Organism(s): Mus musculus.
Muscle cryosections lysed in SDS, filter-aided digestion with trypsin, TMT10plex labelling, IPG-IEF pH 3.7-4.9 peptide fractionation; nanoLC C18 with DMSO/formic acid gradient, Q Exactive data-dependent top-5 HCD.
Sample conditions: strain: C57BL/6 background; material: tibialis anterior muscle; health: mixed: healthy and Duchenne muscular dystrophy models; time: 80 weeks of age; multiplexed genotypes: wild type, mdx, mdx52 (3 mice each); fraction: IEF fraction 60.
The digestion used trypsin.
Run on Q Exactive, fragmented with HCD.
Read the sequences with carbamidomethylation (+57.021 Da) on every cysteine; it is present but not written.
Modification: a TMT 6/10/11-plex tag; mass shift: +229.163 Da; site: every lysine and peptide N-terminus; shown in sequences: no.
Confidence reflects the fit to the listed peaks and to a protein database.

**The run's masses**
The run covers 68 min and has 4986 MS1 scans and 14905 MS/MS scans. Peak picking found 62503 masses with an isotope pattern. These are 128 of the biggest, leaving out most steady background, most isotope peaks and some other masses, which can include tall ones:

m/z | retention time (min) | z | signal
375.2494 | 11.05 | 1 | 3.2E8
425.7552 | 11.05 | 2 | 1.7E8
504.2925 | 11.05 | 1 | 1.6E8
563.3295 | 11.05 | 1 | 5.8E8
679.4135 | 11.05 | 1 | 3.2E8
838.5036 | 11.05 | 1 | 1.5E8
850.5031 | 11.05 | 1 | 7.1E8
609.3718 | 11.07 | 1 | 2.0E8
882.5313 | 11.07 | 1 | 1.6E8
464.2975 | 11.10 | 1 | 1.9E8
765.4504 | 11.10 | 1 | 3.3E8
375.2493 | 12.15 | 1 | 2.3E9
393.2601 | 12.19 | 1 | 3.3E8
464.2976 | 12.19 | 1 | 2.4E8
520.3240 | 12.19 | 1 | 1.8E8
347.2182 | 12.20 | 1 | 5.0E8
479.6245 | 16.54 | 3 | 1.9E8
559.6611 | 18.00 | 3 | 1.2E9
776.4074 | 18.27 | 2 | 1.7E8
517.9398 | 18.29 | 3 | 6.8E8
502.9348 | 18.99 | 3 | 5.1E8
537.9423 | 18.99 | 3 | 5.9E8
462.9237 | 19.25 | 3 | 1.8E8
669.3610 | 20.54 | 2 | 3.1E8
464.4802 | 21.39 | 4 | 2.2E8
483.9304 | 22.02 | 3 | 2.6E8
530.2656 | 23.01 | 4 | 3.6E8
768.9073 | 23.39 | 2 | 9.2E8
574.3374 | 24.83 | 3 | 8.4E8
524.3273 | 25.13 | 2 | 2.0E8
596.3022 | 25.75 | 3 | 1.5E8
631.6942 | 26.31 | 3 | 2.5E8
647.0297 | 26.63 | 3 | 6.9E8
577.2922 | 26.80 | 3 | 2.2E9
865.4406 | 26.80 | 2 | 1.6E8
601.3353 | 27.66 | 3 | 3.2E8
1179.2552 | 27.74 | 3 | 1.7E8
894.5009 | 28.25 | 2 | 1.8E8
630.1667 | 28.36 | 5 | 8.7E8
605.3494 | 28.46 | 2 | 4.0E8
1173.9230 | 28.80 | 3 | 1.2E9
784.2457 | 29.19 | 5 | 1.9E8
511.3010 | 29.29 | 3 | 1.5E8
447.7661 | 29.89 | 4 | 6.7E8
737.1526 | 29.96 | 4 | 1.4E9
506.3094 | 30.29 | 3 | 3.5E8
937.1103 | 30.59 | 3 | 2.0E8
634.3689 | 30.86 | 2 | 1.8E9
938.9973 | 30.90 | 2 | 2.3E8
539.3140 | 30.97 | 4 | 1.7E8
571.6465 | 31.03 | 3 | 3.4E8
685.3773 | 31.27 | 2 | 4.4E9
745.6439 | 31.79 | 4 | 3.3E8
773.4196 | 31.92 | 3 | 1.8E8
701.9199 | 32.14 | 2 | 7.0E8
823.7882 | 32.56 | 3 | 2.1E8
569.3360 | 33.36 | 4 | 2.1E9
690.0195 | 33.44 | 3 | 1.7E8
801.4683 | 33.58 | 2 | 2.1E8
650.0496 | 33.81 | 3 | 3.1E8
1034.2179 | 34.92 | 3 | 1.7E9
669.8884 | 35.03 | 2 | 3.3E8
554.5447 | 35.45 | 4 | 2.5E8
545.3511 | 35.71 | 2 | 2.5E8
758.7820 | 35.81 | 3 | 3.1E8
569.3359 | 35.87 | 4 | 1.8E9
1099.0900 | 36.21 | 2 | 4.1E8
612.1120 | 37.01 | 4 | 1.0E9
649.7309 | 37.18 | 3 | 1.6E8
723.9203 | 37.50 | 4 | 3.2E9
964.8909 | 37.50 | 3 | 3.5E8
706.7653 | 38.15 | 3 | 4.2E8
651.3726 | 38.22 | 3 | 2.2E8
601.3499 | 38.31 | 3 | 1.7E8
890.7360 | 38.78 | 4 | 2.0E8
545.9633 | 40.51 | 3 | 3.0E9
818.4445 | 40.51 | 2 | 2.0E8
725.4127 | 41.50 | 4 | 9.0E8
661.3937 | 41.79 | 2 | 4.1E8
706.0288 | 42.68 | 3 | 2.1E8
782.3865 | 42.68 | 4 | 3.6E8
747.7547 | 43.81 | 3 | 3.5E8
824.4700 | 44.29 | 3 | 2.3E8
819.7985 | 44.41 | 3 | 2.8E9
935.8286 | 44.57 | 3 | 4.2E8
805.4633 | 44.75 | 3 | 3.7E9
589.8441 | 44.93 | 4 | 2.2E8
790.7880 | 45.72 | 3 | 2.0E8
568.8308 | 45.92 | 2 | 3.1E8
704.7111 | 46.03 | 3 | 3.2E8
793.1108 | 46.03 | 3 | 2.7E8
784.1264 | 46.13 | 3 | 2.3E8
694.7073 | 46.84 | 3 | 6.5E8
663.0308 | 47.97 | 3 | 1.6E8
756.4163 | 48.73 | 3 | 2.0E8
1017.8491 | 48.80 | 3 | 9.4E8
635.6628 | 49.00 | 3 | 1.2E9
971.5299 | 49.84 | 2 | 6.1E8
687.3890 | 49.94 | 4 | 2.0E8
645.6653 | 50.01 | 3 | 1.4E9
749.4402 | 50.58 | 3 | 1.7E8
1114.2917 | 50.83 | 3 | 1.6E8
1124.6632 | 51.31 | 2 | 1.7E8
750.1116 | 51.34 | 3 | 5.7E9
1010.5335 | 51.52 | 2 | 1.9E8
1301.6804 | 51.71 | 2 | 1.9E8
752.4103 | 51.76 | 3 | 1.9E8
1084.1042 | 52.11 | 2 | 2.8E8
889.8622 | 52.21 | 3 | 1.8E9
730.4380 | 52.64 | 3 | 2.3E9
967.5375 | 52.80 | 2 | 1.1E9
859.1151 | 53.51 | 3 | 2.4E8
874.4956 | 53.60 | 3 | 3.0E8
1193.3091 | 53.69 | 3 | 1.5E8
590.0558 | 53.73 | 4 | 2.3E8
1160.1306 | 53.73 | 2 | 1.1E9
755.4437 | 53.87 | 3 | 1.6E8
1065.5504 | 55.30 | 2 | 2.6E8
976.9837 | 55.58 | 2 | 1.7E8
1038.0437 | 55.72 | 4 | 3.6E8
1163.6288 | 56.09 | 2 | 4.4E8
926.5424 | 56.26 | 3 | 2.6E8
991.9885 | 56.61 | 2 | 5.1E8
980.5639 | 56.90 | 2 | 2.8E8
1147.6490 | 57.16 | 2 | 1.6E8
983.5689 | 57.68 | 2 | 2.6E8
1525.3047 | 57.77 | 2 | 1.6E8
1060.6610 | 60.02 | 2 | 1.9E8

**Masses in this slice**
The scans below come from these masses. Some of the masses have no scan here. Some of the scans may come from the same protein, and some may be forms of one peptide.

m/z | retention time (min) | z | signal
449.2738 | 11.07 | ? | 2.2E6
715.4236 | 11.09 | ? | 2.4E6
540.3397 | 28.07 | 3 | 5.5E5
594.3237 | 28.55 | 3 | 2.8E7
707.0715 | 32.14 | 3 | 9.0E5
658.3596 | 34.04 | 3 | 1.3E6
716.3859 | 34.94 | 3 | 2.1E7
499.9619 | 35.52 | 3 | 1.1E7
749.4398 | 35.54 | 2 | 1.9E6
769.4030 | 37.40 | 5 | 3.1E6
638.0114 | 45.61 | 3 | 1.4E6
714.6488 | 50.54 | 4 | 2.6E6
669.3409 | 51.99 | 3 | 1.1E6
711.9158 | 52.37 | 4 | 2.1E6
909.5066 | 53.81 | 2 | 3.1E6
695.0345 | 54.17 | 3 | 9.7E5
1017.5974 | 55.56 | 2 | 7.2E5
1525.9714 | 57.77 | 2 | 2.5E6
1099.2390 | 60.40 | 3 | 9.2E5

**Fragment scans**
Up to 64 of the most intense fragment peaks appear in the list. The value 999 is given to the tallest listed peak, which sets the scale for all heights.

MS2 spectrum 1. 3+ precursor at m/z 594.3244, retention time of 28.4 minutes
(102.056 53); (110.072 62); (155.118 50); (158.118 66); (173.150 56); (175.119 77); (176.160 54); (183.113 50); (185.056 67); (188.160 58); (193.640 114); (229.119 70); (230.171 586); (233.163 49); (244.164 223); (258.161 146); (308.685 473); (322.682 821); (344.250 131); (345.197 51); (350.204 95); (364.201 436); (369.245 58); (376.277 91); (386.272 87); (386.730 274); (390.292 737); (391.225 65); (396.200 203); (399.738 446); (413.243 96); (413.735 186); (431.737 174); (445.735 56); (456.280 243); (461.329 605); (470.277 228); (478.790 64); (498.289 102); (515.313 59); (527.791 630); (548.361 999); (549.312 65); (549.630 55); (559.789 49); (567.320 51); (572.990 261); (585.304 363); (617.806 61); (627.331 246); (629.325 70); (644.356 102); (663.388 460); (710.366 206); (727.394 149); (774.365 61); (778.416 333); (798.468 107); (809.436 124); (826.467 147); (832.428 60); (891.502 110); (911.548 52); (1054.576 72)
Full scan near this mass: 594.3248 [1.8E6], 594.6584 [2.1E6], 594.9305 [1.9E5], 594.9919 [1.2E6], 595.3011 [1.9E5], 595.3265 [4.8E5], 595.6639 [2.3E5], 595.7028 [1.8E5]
Matched peaks: nothing assigned
Suggested sequence: unknown

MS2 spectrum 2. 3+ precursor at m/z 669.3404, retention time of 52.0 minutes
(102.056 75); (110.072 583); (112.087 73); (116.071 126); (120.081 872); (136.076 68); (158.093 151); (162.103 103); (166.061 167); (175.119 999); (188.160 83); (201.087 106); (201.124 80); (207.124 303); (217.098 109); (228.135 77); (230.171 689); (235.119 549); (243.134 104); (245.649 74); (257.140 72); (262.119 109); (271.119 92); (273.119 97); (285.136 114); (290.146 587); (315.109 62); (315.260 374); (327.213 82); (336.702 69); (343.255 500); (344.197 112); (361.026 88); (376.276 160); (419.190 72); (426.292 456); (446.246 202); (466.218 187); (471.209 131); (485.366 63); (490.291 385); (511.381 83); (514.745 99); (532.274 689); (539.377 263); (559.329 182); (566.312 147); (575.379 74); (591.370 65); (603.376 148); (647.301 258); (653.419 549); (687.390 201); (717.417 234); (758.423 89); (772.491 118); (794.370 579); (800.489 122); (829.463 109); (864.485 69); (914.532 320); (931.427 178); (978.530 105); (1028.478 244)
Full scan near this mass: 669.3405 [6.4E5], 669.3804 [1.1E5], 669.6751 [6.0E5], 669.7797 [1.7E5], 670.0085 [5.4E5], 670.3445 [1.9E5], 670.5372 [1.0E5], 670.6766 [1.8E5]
Matched peaks:
102.06,immonium E
110.07,immonium H
112.09,immonium R-NH3
120.08,immonium F
158.09,y1-NH3
175.12,y1
207.12,int. PH-CO
228.14,int. IN
230.17,intact tag
235.12,int. PH
243.13,int. LE
257.14,int. HF-CO
262.12,int. NF
273.12,y2-NH3
285.14,int. HF
290.15,y2
315.26,a1
343.26,b1
419.19,y3
426.29,b2-CH4SO
466.22,y7 2+
490.29,b2
514.75,y8 2+
532.27,y4
539.38,b3-CH4SO
575.38,a3
603.38,b3
647.30,y5
653.42,b4-CH4SO
717.42,b4
794.37,y6
800.49,b5-CH4SO
864.49,b5
914.53,b6-CH4SO
931.43,y7
978.53,b6
1028.48,y8
Suggested sequence: IM(ox)INFNPHFDLEDR
Confidence in the match: confident, 99%
Protein: Neuropilin-1 (Nrp1, P97333)

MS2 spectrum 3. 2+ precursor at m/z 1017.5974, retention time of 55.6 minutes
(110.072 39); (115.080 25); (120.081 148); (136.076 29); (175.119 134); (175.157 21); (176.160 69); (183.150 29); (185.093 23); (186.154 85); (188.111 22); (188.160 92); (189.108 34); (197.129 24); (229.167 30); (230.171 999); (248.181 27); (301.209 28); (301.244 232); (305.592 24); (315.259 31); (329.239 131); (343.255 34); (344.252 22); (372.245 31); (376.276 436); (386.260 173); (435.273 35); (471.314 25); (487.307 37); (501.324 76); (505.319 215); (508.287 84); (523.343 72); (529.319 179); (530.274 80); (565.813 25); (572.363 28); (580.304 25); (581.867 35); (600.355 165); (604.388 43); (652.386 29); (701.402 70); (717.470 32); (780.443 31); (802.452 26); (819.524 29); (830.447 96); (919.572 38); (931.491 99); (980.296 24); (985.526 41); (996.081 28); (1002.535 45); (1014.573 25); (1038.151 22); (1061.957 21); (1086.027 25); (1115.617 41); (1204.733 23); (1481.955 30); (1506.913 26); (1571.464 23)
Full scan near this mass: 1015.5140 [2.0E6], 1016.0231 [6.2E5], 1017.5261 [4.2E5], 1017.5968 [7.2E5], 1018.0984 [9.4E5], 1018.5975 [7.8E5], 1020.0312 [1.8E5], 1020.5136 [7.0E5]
Matched peaks:
230.17,intact tag
301.24,a1
329.24,b1
376.28,y1
386.26,b2
487.31,y2-H2O
501.32,a3
505.32,y2
529.32,b3
572.36,a4
600.36,b4
604.39,y3
701.40,b5
717.47,y4
802.45,a6
830.45,b6
919.57,y6
931.49,b7
1002.54,b8
1115.62,b9
1204.73,y9
Suggested sequence: VGE(me)ATETALTTLVEK
Confidence in the match: fairly confident, 90%
Protein: Sarcoplasmic/endoplasmic reticulum calcium ATPase 1 (Atp2a1, Q8R429)

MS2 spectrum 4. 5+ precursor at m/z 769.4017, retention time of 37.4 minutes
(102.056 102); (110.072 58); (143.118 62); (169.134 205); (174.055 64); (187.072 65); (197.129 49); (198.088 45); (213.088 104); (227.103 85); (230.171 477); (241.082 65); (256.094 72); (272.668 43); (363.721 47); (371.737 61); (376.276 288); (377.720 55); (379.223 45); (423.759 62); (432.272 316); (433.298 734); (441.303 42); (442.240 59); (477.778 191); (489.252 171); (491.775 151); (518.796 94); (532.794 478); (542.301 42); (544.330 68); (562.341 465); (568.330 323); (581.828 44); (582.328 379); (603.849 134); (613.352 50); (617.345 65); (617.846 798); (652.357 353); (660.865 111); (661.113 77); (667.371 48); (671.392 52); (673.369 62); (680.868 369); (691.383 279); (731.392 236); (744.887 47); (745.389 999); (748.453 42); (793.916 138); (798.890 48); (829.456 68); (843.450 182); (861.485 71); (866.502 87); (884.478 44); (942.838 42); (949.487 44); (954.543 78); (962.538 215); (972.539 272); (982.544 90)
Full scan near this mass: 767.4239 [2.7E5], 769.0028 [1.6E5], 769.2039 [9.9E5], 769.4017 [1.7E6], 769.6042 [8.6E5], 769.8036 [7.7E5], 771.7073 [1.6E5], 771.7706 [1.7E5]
Matched peaks:
102.06,immonium E
110.07,immonium H
230.17,intact tag
376.28,y1
477.78,y7 2+
542.30,y8 2+
954.54,y7
Suggested sequence: DGIPGPP(ox)GLQGPSGAAGPSGEEGDKGEVGMPGHK
Confidence in the match: doubtful, 15%
Lower-ranked matches: MSCKAFGYTFTTYPIEWMKQNHGK picked at isotope +1, doubtful, 15%; DGIP(ox)GPPGLQGPSGAAGPSGEEGDKGEVGMPGHK, doubtful, 10%; anything else, tentative, 60%
Protein: Collagen type V alpha 3 chain (Col5a3, Q9JLI2), if the peptide is right

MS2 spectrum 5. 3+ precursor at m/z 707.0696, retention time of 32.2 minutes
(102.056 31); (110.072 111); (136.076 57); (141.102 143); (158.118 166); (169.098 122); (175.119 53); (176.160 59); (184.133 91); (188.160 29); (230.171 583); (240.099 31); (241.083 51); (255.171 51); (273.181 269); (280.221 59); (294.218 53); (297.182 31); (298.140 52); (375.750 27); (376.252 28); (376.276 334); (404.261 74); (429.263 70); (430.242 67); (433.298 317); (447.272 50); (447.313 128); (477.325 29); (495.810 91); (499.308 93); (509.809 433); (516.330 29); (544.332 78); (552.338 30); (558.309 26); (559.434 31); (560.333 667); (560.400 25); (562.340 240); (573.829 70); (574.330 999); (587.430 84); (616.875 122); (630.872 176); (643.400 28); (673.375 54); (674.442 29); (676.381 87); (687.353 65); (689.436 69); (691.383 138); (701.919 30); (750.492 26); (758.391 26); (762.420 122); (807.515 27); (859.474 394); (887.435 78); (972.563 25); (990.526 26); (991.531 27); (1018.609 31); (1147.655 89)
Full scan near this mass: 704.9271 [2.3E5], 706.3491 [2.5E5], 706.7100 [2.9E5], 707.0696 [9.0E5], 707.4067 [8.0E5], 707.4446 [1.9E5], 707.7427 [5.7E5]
Matched peaks:
102.06,immonium E
136.08,immonium Y
141.10,int. PA-CO
169.10,int. PA
230.17,intact tag
294.22,b1 2+
298.14,int. PAE
375.75,b2 2+
376.28,y1
404.26,b3 2+
430.24,y6 2+
433.30,y2
509.81,b5 2+
544.33,y3-H2O
559.43,a1
562.34,y3
574.33,b6 2+
587.43,b1
630.87,b7 2+
673.38,y4-H2O
691.38,y4
750.49,b2
762.42,y5
807.52,b3
859.47,y6
972.56,y7
1018.61,b5
1147.66,b6
Suggested sequence: KYGPNELPAEEGK
Confidence in the match: fairly confident, 90%
Protein: Sarcoplasmic/endoplasmic reticulum calcium ATPase 1 (Atp2a1, Q8R429)

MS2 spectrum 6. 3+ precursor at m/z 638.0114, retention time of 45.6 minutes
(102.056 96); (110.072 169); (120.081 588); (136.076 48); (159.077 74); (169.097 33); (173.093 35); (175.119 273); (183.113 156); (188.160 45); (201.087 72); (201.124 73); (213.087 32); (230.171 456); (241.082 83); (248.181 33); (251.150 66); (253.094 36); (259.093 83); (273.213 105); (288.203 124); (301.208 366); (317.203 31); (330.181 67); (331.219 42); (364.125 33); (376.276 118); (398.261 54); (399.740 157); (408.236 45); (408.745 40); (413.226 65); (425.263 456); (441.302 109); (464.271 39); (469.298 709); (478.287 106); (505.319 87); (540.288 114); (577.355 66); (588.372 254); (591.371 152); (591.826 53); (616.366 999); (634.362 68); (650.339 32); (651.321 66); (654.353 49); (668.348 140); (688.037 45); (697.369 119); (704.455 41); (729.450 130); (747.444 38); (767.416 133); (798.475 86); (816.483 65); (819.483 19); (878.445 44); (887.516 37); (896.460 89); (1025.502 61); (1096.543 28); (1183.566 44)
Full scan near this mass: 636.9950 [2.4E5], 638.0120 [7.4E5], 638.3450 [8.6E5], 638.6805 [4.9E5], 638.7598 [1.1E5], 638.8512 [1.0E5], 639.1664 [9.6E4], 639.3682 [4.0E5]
Matched peaks:
102.06,immonium E
110.07,immonium H
120.08,immonium F
159.08,int. SA
169.10,int. PA
173.09,int. AE-CO
175.12,y1
183.11,int. LS-H2O
201.09,int. AE
201.12,int. LS
230.17,intact tag
241.08,int. EE-H2O
251.15,int. HL
253.09,int. DH
259.09,int. EE
273.21,a1
288.20,y2
301.21,b1
398.26,b2
408.24,y3-NH3
425.26,y3
441.30,a3
469.30,b3
540.29,y4
588.37,a4
616.37,b4
650.34,y5-H2O
651.32,y5-NH3
668.35,y5
729.45,b5
767.42,y6
798.48,b6-H2O
816.48,b6
878.45,y7-H2O
887.52,b7
896.46,y7
1025.50,y8
1096.54,y9
1183.57,y10
Suggested sequence: APAFLSAEEVQDHLR
Confidence in the match: confident, 99%
Protein: Ketimine reductase mu-crystallin (Crym, O54983)

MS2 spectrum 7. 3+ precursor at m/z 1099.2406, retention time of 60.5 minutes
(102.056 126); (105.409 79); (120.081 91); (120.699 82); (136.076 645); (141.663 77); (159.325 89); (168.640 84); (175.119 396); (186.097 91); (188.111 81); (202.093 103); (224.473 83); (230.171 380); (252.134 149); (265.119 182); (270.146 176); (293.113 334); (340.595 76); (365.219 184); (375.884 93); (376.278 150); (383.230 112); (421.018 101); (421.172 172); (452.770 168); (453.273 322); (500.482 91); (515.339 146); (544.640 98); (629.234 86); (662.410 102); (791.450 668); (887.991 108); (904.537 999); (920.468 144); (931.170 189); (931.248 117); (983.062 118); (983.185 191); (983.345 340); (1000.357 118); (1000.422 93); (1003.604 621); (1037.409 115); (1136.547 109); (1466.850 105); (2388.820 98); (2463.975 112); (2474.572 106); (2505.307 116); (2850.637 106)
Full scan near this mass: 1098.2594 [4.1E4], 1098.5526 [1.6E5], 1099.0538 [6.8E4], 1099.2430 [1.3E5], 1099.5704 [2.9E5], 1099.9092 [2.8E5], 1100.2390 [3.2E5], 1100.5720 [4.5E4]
Matched peaks:
102.06,immonium E
120.08,immonium F
136.08,immonium Y
175.12,y1
230.17,intact tag
252.13,int. PAT-H2O
270.15,int. PAT
383.23,int. IPAT
421.17,int. YEQ
515.34,b3
662.41,b4
791.45,b5
904.54,b6
1003.60,b7
Suggested sequence: LTAFELVYEQIPATLITDSM(ox)AAAAM(ox)AHR
Confidence in the match: tentative, 60%
Lower-ranked matches: anything else, tentative, 40%
Protein: Methylthioribose-1-phosphate isomerase (Mri1, Q9CQT1), if the peptide is right

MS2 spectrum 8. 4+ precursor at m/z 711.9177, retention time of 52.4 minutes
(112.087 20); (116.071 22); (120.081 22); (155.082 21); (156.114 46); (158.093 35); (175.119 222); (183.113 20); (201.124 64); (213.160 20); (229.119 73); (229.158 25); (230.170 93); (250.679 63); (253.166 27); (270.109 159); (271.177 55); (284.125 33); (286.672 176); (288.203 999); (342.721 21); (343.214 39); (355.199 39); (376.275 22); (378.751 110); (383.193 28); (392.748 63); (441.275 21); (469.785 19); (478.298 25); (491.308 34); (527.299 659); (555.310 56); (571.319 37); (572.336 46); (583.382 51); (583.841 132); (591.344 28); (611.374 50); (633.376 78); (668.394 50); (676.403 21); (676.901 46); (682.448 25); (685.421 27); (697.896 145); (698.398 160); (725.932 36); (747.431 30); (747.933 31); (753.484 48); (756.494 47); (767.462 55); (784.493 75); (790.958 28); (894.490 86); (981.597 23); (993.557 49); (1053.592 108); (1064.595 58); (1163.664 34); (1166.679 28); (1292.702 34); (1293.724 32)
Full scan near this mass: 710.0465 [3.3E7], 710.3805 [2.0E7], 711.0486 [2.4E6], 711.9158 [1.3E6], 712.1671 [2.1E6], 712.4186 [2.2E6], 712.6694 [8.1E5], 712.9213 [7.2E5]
Matched peaks:
112.09,immonium R-NH3
155.08,int. PG
158.09,y1-NH3
175.12,y1
201.12,int. DI-CO
213.16,int. IV
229.12,int. DI
229.16,b2 2+
230.17,intact tag
270.11,int. PGD
271.18,y2-NH3
284.13,int. PAD
286.67,b3 2+
288.20,y2
343.21,b4 2+
383.19,int. PGDI
392.75,b5 2+
441.28,b6 2+
469.79,b7 2+
527.30,b8 2+
555.31,b3-NH3
571.32,y5
572.34,b3
583.84,b9 2+
591.34,y9 2+
611.37,int. VGD(-h2o)K
633.38,b10 2+
668.39,b4-NH3
676.40,y11 2+
685.42,b4
697.90,b11 2+
698.40,b11 2+ isotope
725.93,y12 2+
747.43,b12 2+
747.93,b12 2+ isotope
756.49,a5
767.46,b5-NH3
784.49,b5
1053.59,b8
1163.66,y9-H2O
1166.68,b9
Suggested sequence: ARDIVPGDIVEVAVGD(-h2o)KVPADIR
Confidence in the match: leaning, 65%
Lower-ranked matches: ARDIVPGDIVEVAVGD(-h2o)KVPADLR, doubtful, 20%; anything else, doubtful, 15%
The I/L forms fit the peaks equally well.
Protein: Sarcoplasmic/endoplasmic reticulum calcium ATPase 1 (Atp2a1, Q8R429) (or a close relative), if the peptide is right

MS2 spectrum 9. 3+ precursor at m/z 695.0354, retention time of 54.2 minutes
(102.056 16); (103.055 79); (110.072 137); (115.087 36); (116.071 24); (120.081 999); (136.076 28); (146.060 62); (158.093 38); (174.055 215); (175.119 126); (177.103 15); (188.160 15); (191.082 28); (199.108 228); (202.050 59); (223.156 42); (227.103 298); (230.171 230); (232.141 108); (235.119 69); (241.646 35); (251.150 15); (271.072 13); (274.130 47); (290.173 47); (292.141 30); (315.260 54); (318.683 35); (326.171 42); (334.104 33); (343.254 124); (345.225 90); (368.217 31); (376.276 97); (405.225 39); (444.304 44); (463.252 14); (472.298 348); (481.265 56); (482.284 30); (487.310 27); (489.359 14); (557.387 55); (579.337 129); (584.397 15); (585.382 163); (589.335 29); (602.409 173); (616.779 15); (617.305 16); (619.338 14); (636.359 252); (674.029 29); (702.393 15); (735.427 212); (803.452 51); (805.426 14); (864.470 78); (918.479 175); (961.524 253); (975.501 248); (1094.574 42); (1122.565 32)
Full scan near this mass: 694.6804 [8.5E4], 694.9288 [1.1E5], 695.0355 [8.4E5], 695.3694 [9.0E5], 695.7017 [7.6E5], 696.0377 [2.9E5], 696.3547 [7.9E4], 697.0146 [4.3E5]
Matched peaks:
102.06,immonium E
110.07,immonium H
120.08,immonium F
158.09,y1-NH3
175.12,y1
199.11,int. PE-CO
223.16,int. HI-CO
227.10,int. PE
230.17,intact tag
232.14,y2
235.12,int. PH
241.65,y4 2+
251.15,int. HI
290.17,y5 2+
292.14,int. GPH
315.26,a1
318.68,y6 2+
326.17,int. PEV
334.10,int. W(diox)D
343.25,b1
345.23,y3
368.22,y7 2+
405.23,int. GPHI
444.30,a2
472.30,b2
481.27,y9 2+
482.28,y4
557.39,a3
579.34,y5
585.38,b3
617.31,int. PEVGPH
619.34,y6-NH3
636.36,y6
735.43,y7
803.45,b4
864.47,y8
918.48,b5
961.52,y9
975.50,b6
1094.57,a7
1122.57,b7
Suggested sequence: LEIW(diox)DGFPEVGPHIGR
Confidence in the match: fairly confident, 90%
Protein: Neuropilin-1 (Nrp1, P97333)

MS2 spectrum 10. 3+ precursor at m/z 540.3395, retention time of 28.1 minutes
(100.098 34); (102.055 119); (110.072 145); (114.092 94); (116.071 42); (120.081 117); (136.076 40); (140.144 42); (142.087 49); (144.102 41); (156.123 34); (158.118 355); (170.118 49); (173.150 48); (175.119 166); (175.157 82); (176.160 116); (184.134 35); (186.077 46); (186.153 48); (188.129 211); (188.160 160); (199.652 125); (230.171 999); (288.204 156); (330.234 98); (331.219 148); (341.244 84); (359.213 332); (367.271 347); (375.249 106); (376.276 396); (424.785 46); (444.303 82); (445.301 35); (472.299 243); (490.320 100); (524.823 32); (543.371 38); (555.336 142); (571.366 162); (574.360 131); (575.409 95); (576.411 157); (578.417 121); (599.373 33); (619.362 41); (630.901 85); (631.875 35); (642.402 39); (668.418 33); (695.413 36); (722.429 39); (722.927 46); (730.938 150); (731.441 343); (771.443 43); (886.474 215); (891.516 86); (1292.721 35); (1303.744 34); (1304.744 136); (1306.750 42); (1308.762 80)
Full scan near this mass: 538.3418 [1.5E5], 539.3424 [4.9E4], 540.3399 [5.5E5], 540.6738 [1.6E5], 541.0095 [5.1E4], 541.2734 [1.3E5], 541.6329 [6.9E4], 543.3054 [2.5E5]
Matched peaks:
102.06,immonium E
230.17,intact tag
331.22,a1
359.21,b1
367.27,y2 2+
376.28,y1
424.79,y3 2+
444.30,a2
472.30,b2
524.82,y5 2+
543.37,a3
571.37,b3
574.36,y6 2+
630.90,y7 2+
642.40,b4
771.44,b5
886.47,b6
Suggested sequence: ELVAEDKK
Confidence in the match: confident, 99%
Protein: Mixed lineage kinase domain-like protein (Mlkl, Q9D2Y4)

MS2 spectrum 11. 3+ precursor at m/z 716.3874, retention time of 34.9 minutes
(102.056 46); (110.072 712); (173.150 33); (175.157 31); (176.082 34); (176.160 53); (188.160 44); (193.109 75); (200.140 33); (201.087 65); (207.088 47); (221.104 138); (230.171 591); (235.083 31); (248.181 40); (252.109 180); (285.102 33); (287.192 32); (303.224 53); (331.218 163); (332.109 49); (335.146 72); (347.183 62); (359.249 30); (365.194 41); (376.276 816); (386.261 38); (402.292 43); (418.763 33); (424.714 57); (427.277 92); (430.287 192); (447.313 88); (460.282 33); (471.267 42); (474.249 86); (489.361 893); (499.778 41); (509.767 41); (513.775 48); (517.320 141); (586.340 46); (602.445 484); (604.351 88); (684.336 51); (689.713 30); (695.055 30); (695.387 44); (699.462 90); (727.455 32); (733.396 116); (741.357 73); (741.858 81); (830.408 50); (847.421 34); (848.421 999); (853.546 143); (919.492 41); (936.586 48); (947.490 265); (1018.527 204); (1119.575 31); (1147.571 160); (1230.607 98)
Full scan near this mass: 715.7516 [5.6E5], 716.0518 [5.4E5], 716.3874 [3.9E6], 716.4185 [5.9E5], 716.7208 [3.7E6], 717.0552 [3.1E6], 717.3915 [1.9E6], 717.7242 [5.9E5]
Matched peaks:
102.06,immonium E
110.07,immonium H
201.09,int. AE
230.17,intact tag
252.11,int. HN
285.10,int. M(ox)H
303.22,a1
331.22,b1
332.11,int. SED
359.25,y1-NH3
365.19,int. HNI
376.28,y1
402.29,a2
418.76,y5-NH3 2+
427.28,y5 2+
430.29,b2
489.36,y2
517.32,b3
586.34,b4-H2O
602.45,y3
604.35,b4
695.06,p-CH4SO 3+
695.39,p-CH4SO 3+ isotope
699.46,y4-NH3
733.40,b5
830.41,b6-H2O
848.42,b6
853.55,y5
919.49,a7
936.59,y6-CH4SO
947.49,b7
1018.53,b8
1119.58,a9
1147.57,b9
1230.61,b10-CH4SO
Suggested sequence: TVSSEDVAEM(ox)HNILK
Confidence in the match: confident, 99%
Protein: Phosphatidylinositol 5-phosphate 4-kinase type-2 beta (Pip4k2b, Q80XI4)

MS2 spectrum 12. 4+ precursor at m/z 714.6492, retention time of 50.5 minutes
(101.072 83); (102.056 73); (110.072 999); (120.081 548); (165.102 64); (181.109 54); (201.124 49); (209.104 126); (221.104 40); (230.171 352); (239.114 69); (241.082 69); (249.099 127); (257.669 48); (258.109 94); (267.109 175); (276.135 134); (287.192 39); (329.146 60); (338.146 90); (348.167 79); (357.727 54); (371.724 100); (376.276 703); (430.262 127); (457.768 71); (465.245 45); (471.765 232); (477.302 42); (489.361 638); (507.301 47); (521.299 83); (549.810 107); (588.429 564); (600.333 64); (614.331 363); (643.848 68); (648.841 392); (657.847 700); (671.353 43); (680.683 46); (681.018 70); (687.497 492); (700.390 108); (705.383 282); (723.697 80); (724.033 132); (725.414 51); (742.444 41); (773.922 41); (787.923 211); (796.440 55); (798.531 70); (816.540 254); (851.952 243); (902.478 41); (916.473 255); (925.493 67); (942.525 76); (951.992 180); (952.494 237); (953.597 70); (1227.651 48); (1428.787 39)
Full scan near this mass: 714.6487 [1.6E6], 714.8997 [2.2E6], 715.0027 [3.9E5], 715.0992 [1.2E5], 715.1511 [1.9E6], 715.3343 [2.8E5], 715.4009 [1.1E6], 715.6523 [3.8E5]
Matched peaks:
101.07,immonium Q
102.06,immonium E
110.07,immonium H
120.08,immonium F
181.11,int. AH-CO
201.12,int. SL
209.10,int. AH
230.17,intact tag
239.11,int. HE-CO
249.10,int. HE-H2O
257.67,b2 2+
258.11,int. QE
267.11,int. HE
276.14,int. FQ
329.15,int. QEA
338.15,int. EAH
371.72,b4 2+
376.28,y1
465.25,int. HEVV
471.77,b6 2+
477.30,y6 2+
489.36,y2
521.30,b7 2+
549.81,b8 2+
588.43,y3
614.33,b9 2+
648.84,b10-H2O 2+
657.85,b10 2+
680.68,b16 3+
681.02,b16 3+ isotope
687.50,y4
705.38,y17 3+
723.70,b17 3+
724.03,b17 3+ isotope
725.41,b4-NH3
742.44,b4
787.92,b12 2+
798.53,y5-H2O
816.54,y5
851.95,b13 2+
916.47,b14 2+
925.49,b6-NH3
942.53,b6
951.99,b15 2+
952.49,b15 2+ isotope
953.60,y6
1227.65,b9
Suggested sequence: QRVEAEVGESLFQEAHEVVLK
Confidence in the match: confident, 99%
Protein: Glutathione S-transferase theta-3 (Gstt3, Q99L20)

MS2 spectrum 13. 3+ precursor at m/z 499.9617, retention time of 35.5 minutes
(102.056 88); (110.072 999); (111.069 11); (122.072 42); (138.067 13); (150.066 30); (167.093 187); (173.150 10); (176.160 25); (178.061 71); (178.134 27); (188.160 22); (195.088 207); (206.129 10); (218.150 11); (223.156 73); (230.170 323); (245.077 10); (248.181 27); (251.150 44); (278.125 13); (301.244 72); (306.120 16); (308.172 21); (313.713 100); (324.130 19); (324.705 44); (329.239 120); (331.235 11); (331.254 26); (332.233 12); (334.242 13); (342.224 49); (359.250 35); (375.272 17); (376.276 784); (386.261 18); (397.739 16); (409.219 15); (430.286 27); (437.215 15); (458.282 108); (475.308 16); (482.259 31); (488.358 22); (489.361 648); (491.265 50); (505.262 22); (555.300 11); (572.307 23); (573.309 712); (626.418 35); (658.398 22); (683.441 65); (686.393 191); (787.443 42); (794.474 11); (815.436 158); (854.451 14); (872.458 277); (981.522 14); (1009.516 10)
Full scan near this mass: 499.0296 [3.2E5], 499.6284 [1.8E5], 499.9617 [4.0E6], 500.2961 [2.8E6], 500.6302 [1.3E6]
Matched peaks:
102.06,immonium E
110.07,immonium H
167.09,int. GH-CO
195.09,int. GH
223.16,int. HI-CO
230.17,intact tag
245.08,int. ED
251.15,int. HI
301.24,a1
306.12,int. EGH-H2O
308.17,int. GHI
313.71,y3 2+
324.13,int. EGH
329.24,b1
342.22,y4 2+
359.25,y1-NH3
376.28,y1
397.74,y5-H2O 2+
430.29,a2
437.22,int. LEGH
458.28,b2
489.36,y2
505.26,b7 2+
555.30,b3-H2O
573.31,b3
626.42,y3
658.40,a4
683.44,y4
686.39,b4
787.44,a5
794.47,y5-H2O
815.44,b5
854.45,b6-H2O
872.46,b6
981.52,a7
1009.52,b7
Suggested sequence: VEDLEGHIK
Confidence in the match: confident, 99%
Protein: Early endosome antigen 1 (Eea1, Q8BL66)

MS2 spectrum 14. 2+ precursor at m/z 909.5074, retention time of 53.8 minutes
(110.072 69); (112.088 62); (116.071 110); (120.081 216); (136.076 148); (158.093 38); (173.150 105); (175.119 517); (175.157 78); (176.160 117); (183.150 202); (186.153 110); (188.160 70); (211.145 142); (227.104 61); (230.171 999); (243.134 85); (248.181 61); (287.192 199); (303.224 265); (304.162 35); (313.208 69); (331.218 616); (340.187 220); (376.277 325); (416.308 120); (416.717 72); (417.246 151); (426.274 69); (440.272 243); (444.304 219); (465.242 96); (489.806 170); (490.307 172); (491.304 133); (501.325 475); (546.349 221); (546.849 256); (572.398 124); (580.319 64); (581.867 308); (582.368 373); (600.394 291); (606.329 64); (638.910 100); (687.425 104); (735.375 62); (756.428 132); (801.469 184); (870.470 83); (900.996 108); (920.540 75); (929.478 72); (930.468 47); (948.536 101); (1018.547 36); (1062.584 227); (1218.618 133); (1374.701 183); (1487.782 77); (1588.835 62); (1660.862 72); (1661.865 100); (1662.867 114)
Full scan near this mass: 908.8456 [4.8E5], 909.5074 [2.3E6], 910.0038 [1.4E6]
Matched peaks:
112.09,immonium R-NH3
120.08,immonium F
158.09,y1-NH3
175.12,y1
183.15,int. PL-CO
211.15,int. PL
230.17,intact tag
243.13,int. LQ(deam)
303.22,a1
304.16,y2
331.22,b1
340.19,int. PLQ(deam)
416.31,a2
417.25,y3
444.30,b2
501.33,b3
572.40,a4
600.39,b4
687.43,b5
756.43,y6
801.47,b6
870.47,y7
901.00,p-NH3 2+
920.54,a7
948.54,b7
1062.58,b8
1218.62,y10
1374.70,y12
1487.78,y13
Suggested sequence: TIGVSNFNPLQ(deam)IER
Confidence in the match: confident, 98%
Protein: Aldo-keto reductase family 1 member B1 (Akr1b1, P45376)

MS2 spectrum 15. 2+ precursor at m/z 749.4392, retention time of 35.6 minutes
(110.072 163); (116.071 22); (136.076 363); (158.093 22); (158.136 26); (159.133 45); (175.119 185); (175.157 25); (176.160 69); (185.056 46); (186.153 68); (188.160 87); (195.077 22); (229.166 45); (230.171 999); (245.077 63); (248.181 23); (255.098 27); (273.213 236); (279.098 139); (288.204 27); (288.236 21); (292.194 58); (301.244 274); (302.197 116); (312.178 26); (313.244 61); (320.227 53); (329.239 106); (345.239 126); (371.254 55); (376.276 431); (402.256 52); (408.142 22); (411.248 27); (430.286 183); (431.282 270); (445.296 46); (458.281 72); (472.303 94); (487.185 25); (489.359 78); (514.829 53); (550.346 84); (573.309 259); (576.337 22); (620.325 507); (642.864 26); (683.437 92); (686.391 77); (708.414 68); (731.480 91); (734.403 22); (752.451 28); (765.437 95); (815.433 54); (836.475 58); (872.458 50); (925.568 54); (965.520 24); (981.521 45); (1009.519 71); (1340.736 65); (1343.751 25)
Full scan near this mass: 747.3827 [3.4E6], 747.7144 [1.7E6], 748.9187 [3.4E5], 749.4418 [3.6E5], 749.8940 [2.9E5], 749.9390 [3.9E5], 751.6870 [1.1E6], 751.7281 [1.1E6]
The same neutral mass as scan 13, at another charge and at about the same time. Recurring here: that scan's b3, b4, b5, b6, b7, y1, y2 and y4.
Matched peaks:
110.07,immonium H
230.17,intact tag
301.24,a1
329.24,b1
376.28,y1
430.29,a2
458.28,b2
489.36,y2
573.31,b3
683.44,y4
686.39,b4
815.43,b5
872.46,b6
925.57,y6
981.52,a7
1009.52,b7
Suggested sequence: VEDLEGHIK
Confidence in the match: confident, 99%
Protein: Early endosome antigen 1 (Eea1, Q8BL66)

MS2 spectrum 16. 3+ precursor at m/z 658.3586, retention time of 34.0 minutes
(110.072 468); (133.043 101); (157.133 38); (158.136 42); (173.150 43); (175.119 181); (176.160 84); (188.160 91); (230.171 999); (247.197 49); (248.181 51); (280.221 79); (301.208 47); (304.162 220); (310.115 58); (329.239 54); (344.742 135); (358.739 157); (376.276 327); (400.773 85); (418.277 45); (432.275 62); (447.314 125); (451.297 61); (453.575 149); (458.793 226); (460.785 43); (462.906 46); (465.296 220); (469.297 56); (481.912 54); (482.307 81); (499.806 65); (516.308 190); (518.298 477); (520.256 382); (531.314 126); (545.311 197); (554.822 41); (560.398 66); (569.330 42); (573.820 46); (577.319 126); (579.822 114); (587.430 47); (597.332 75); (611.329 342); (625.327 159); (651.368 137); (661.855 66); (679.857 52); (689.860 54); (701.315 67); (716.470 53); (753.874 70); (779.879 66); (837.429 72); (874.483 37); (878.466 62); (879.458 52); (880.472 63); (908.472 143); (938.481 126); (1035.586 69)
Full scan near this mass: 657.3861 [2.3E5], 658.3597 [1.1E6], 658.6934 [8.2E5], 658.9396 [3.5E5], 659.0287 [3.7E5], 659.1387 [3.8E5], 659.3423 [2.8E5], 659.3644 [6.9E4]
Matched peaks:
230.17,intact tag
358.74,b2 2+
376.28,y1
432.28,b3 2+
460.79,b4 2+
518.30,b5 2+
577.32,y2-NH3
587.43,b1
597.33,b7 2+
651.37,y3
661.86,b8 2+
716.47,b2
837.43,y5
938.48,y6
1035.59,b5
Suggested sequence: KEFGDTGEGW(diox)K
Confidence in the match: fairly confident, 90%
Protein: Nucleobindin-1 (Nucb1, Q02819)

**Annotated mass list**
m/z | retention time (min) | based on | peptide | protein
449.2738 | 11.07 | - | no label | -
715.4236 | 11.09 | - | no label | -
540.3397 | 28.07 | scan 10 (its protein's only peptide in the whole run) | ELVAEDKK | Mlkl (rests on one peptide)
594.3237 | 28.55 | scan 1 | no label | -
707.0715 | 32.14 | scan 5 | KYGPNELPAEEGK | Atp2a1
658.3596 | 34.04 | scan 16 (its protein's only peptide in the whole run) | KEFGDTGEGW(diox)K | Nucb1 (rests on one peptide)
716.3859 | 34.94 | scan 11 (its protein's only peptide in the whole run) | TVSSEDVAEM(ox)HNILK | Pip4k2b (rests on one peptide)
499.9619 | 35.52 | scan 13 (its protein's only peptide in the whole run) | VEDLEGHIK | Eea1 (rests on one peptide)
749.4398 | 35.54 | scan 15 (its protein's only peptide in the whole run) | VEDLEGHIK | Eea1 (rests on one peptide)
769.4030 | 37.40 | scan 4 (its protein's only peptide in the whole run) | DGIPGPP(ox)GLQGPSGAAGPSGEEGDKGEVGMPGHK (only a guess) | Col5a3, if the peptide is right (rests on one peptide)
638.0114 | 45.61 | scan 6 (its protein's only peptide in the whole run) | APAFLSAEEVQDHLR | Crym (rests on one peptide)
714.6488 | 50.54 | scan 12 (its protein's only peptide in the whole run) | QRVEAEVGESLFQEAHEVVLK | Gstt3 (rests on one peptide)
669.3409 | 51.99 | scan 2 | IM(ox)INFNPHFDLEDR | Nrp1
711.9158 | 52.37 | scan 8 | ARDIVPGDIVEVAVGD(-h2o)KVPADIR (uncertain) | Atp2a1 (or a close relative), if the peptide is right
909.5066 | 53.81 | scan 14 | TIGVSNFNPLQ(deam)IER | Akr1b1
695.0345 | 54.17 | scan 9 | LEIW(diox)DGFPEVGPHIGR | Nrp1
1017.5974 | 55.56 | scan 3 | VGE(me)ATETALTTLVEK | Atp2a1
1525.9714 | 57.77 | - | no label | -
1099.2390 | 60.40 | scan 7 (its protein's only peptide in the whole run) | LTAFELVYEQIPATLITDSM(ox)AAAAM(ox)AHR (uncertain) | Mri1, if the peptide is right (rests on one peptide)

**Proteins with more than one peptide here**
- Scans 2 and 9: 2 peptides of Neuropilin-1 (Nrp1, P97333). These scans cover residues 67-80 and 211-226 of its 923 residues.
- Scans 3 and 5: 2 peptides of Sarcoplasmic/endoplasmic reticulum calcium ATPase 1 (Atp2a1, Q8R429). These scans cover residues 35-47 and 437-451 of its 994 residues. Scan 8 may belong here too.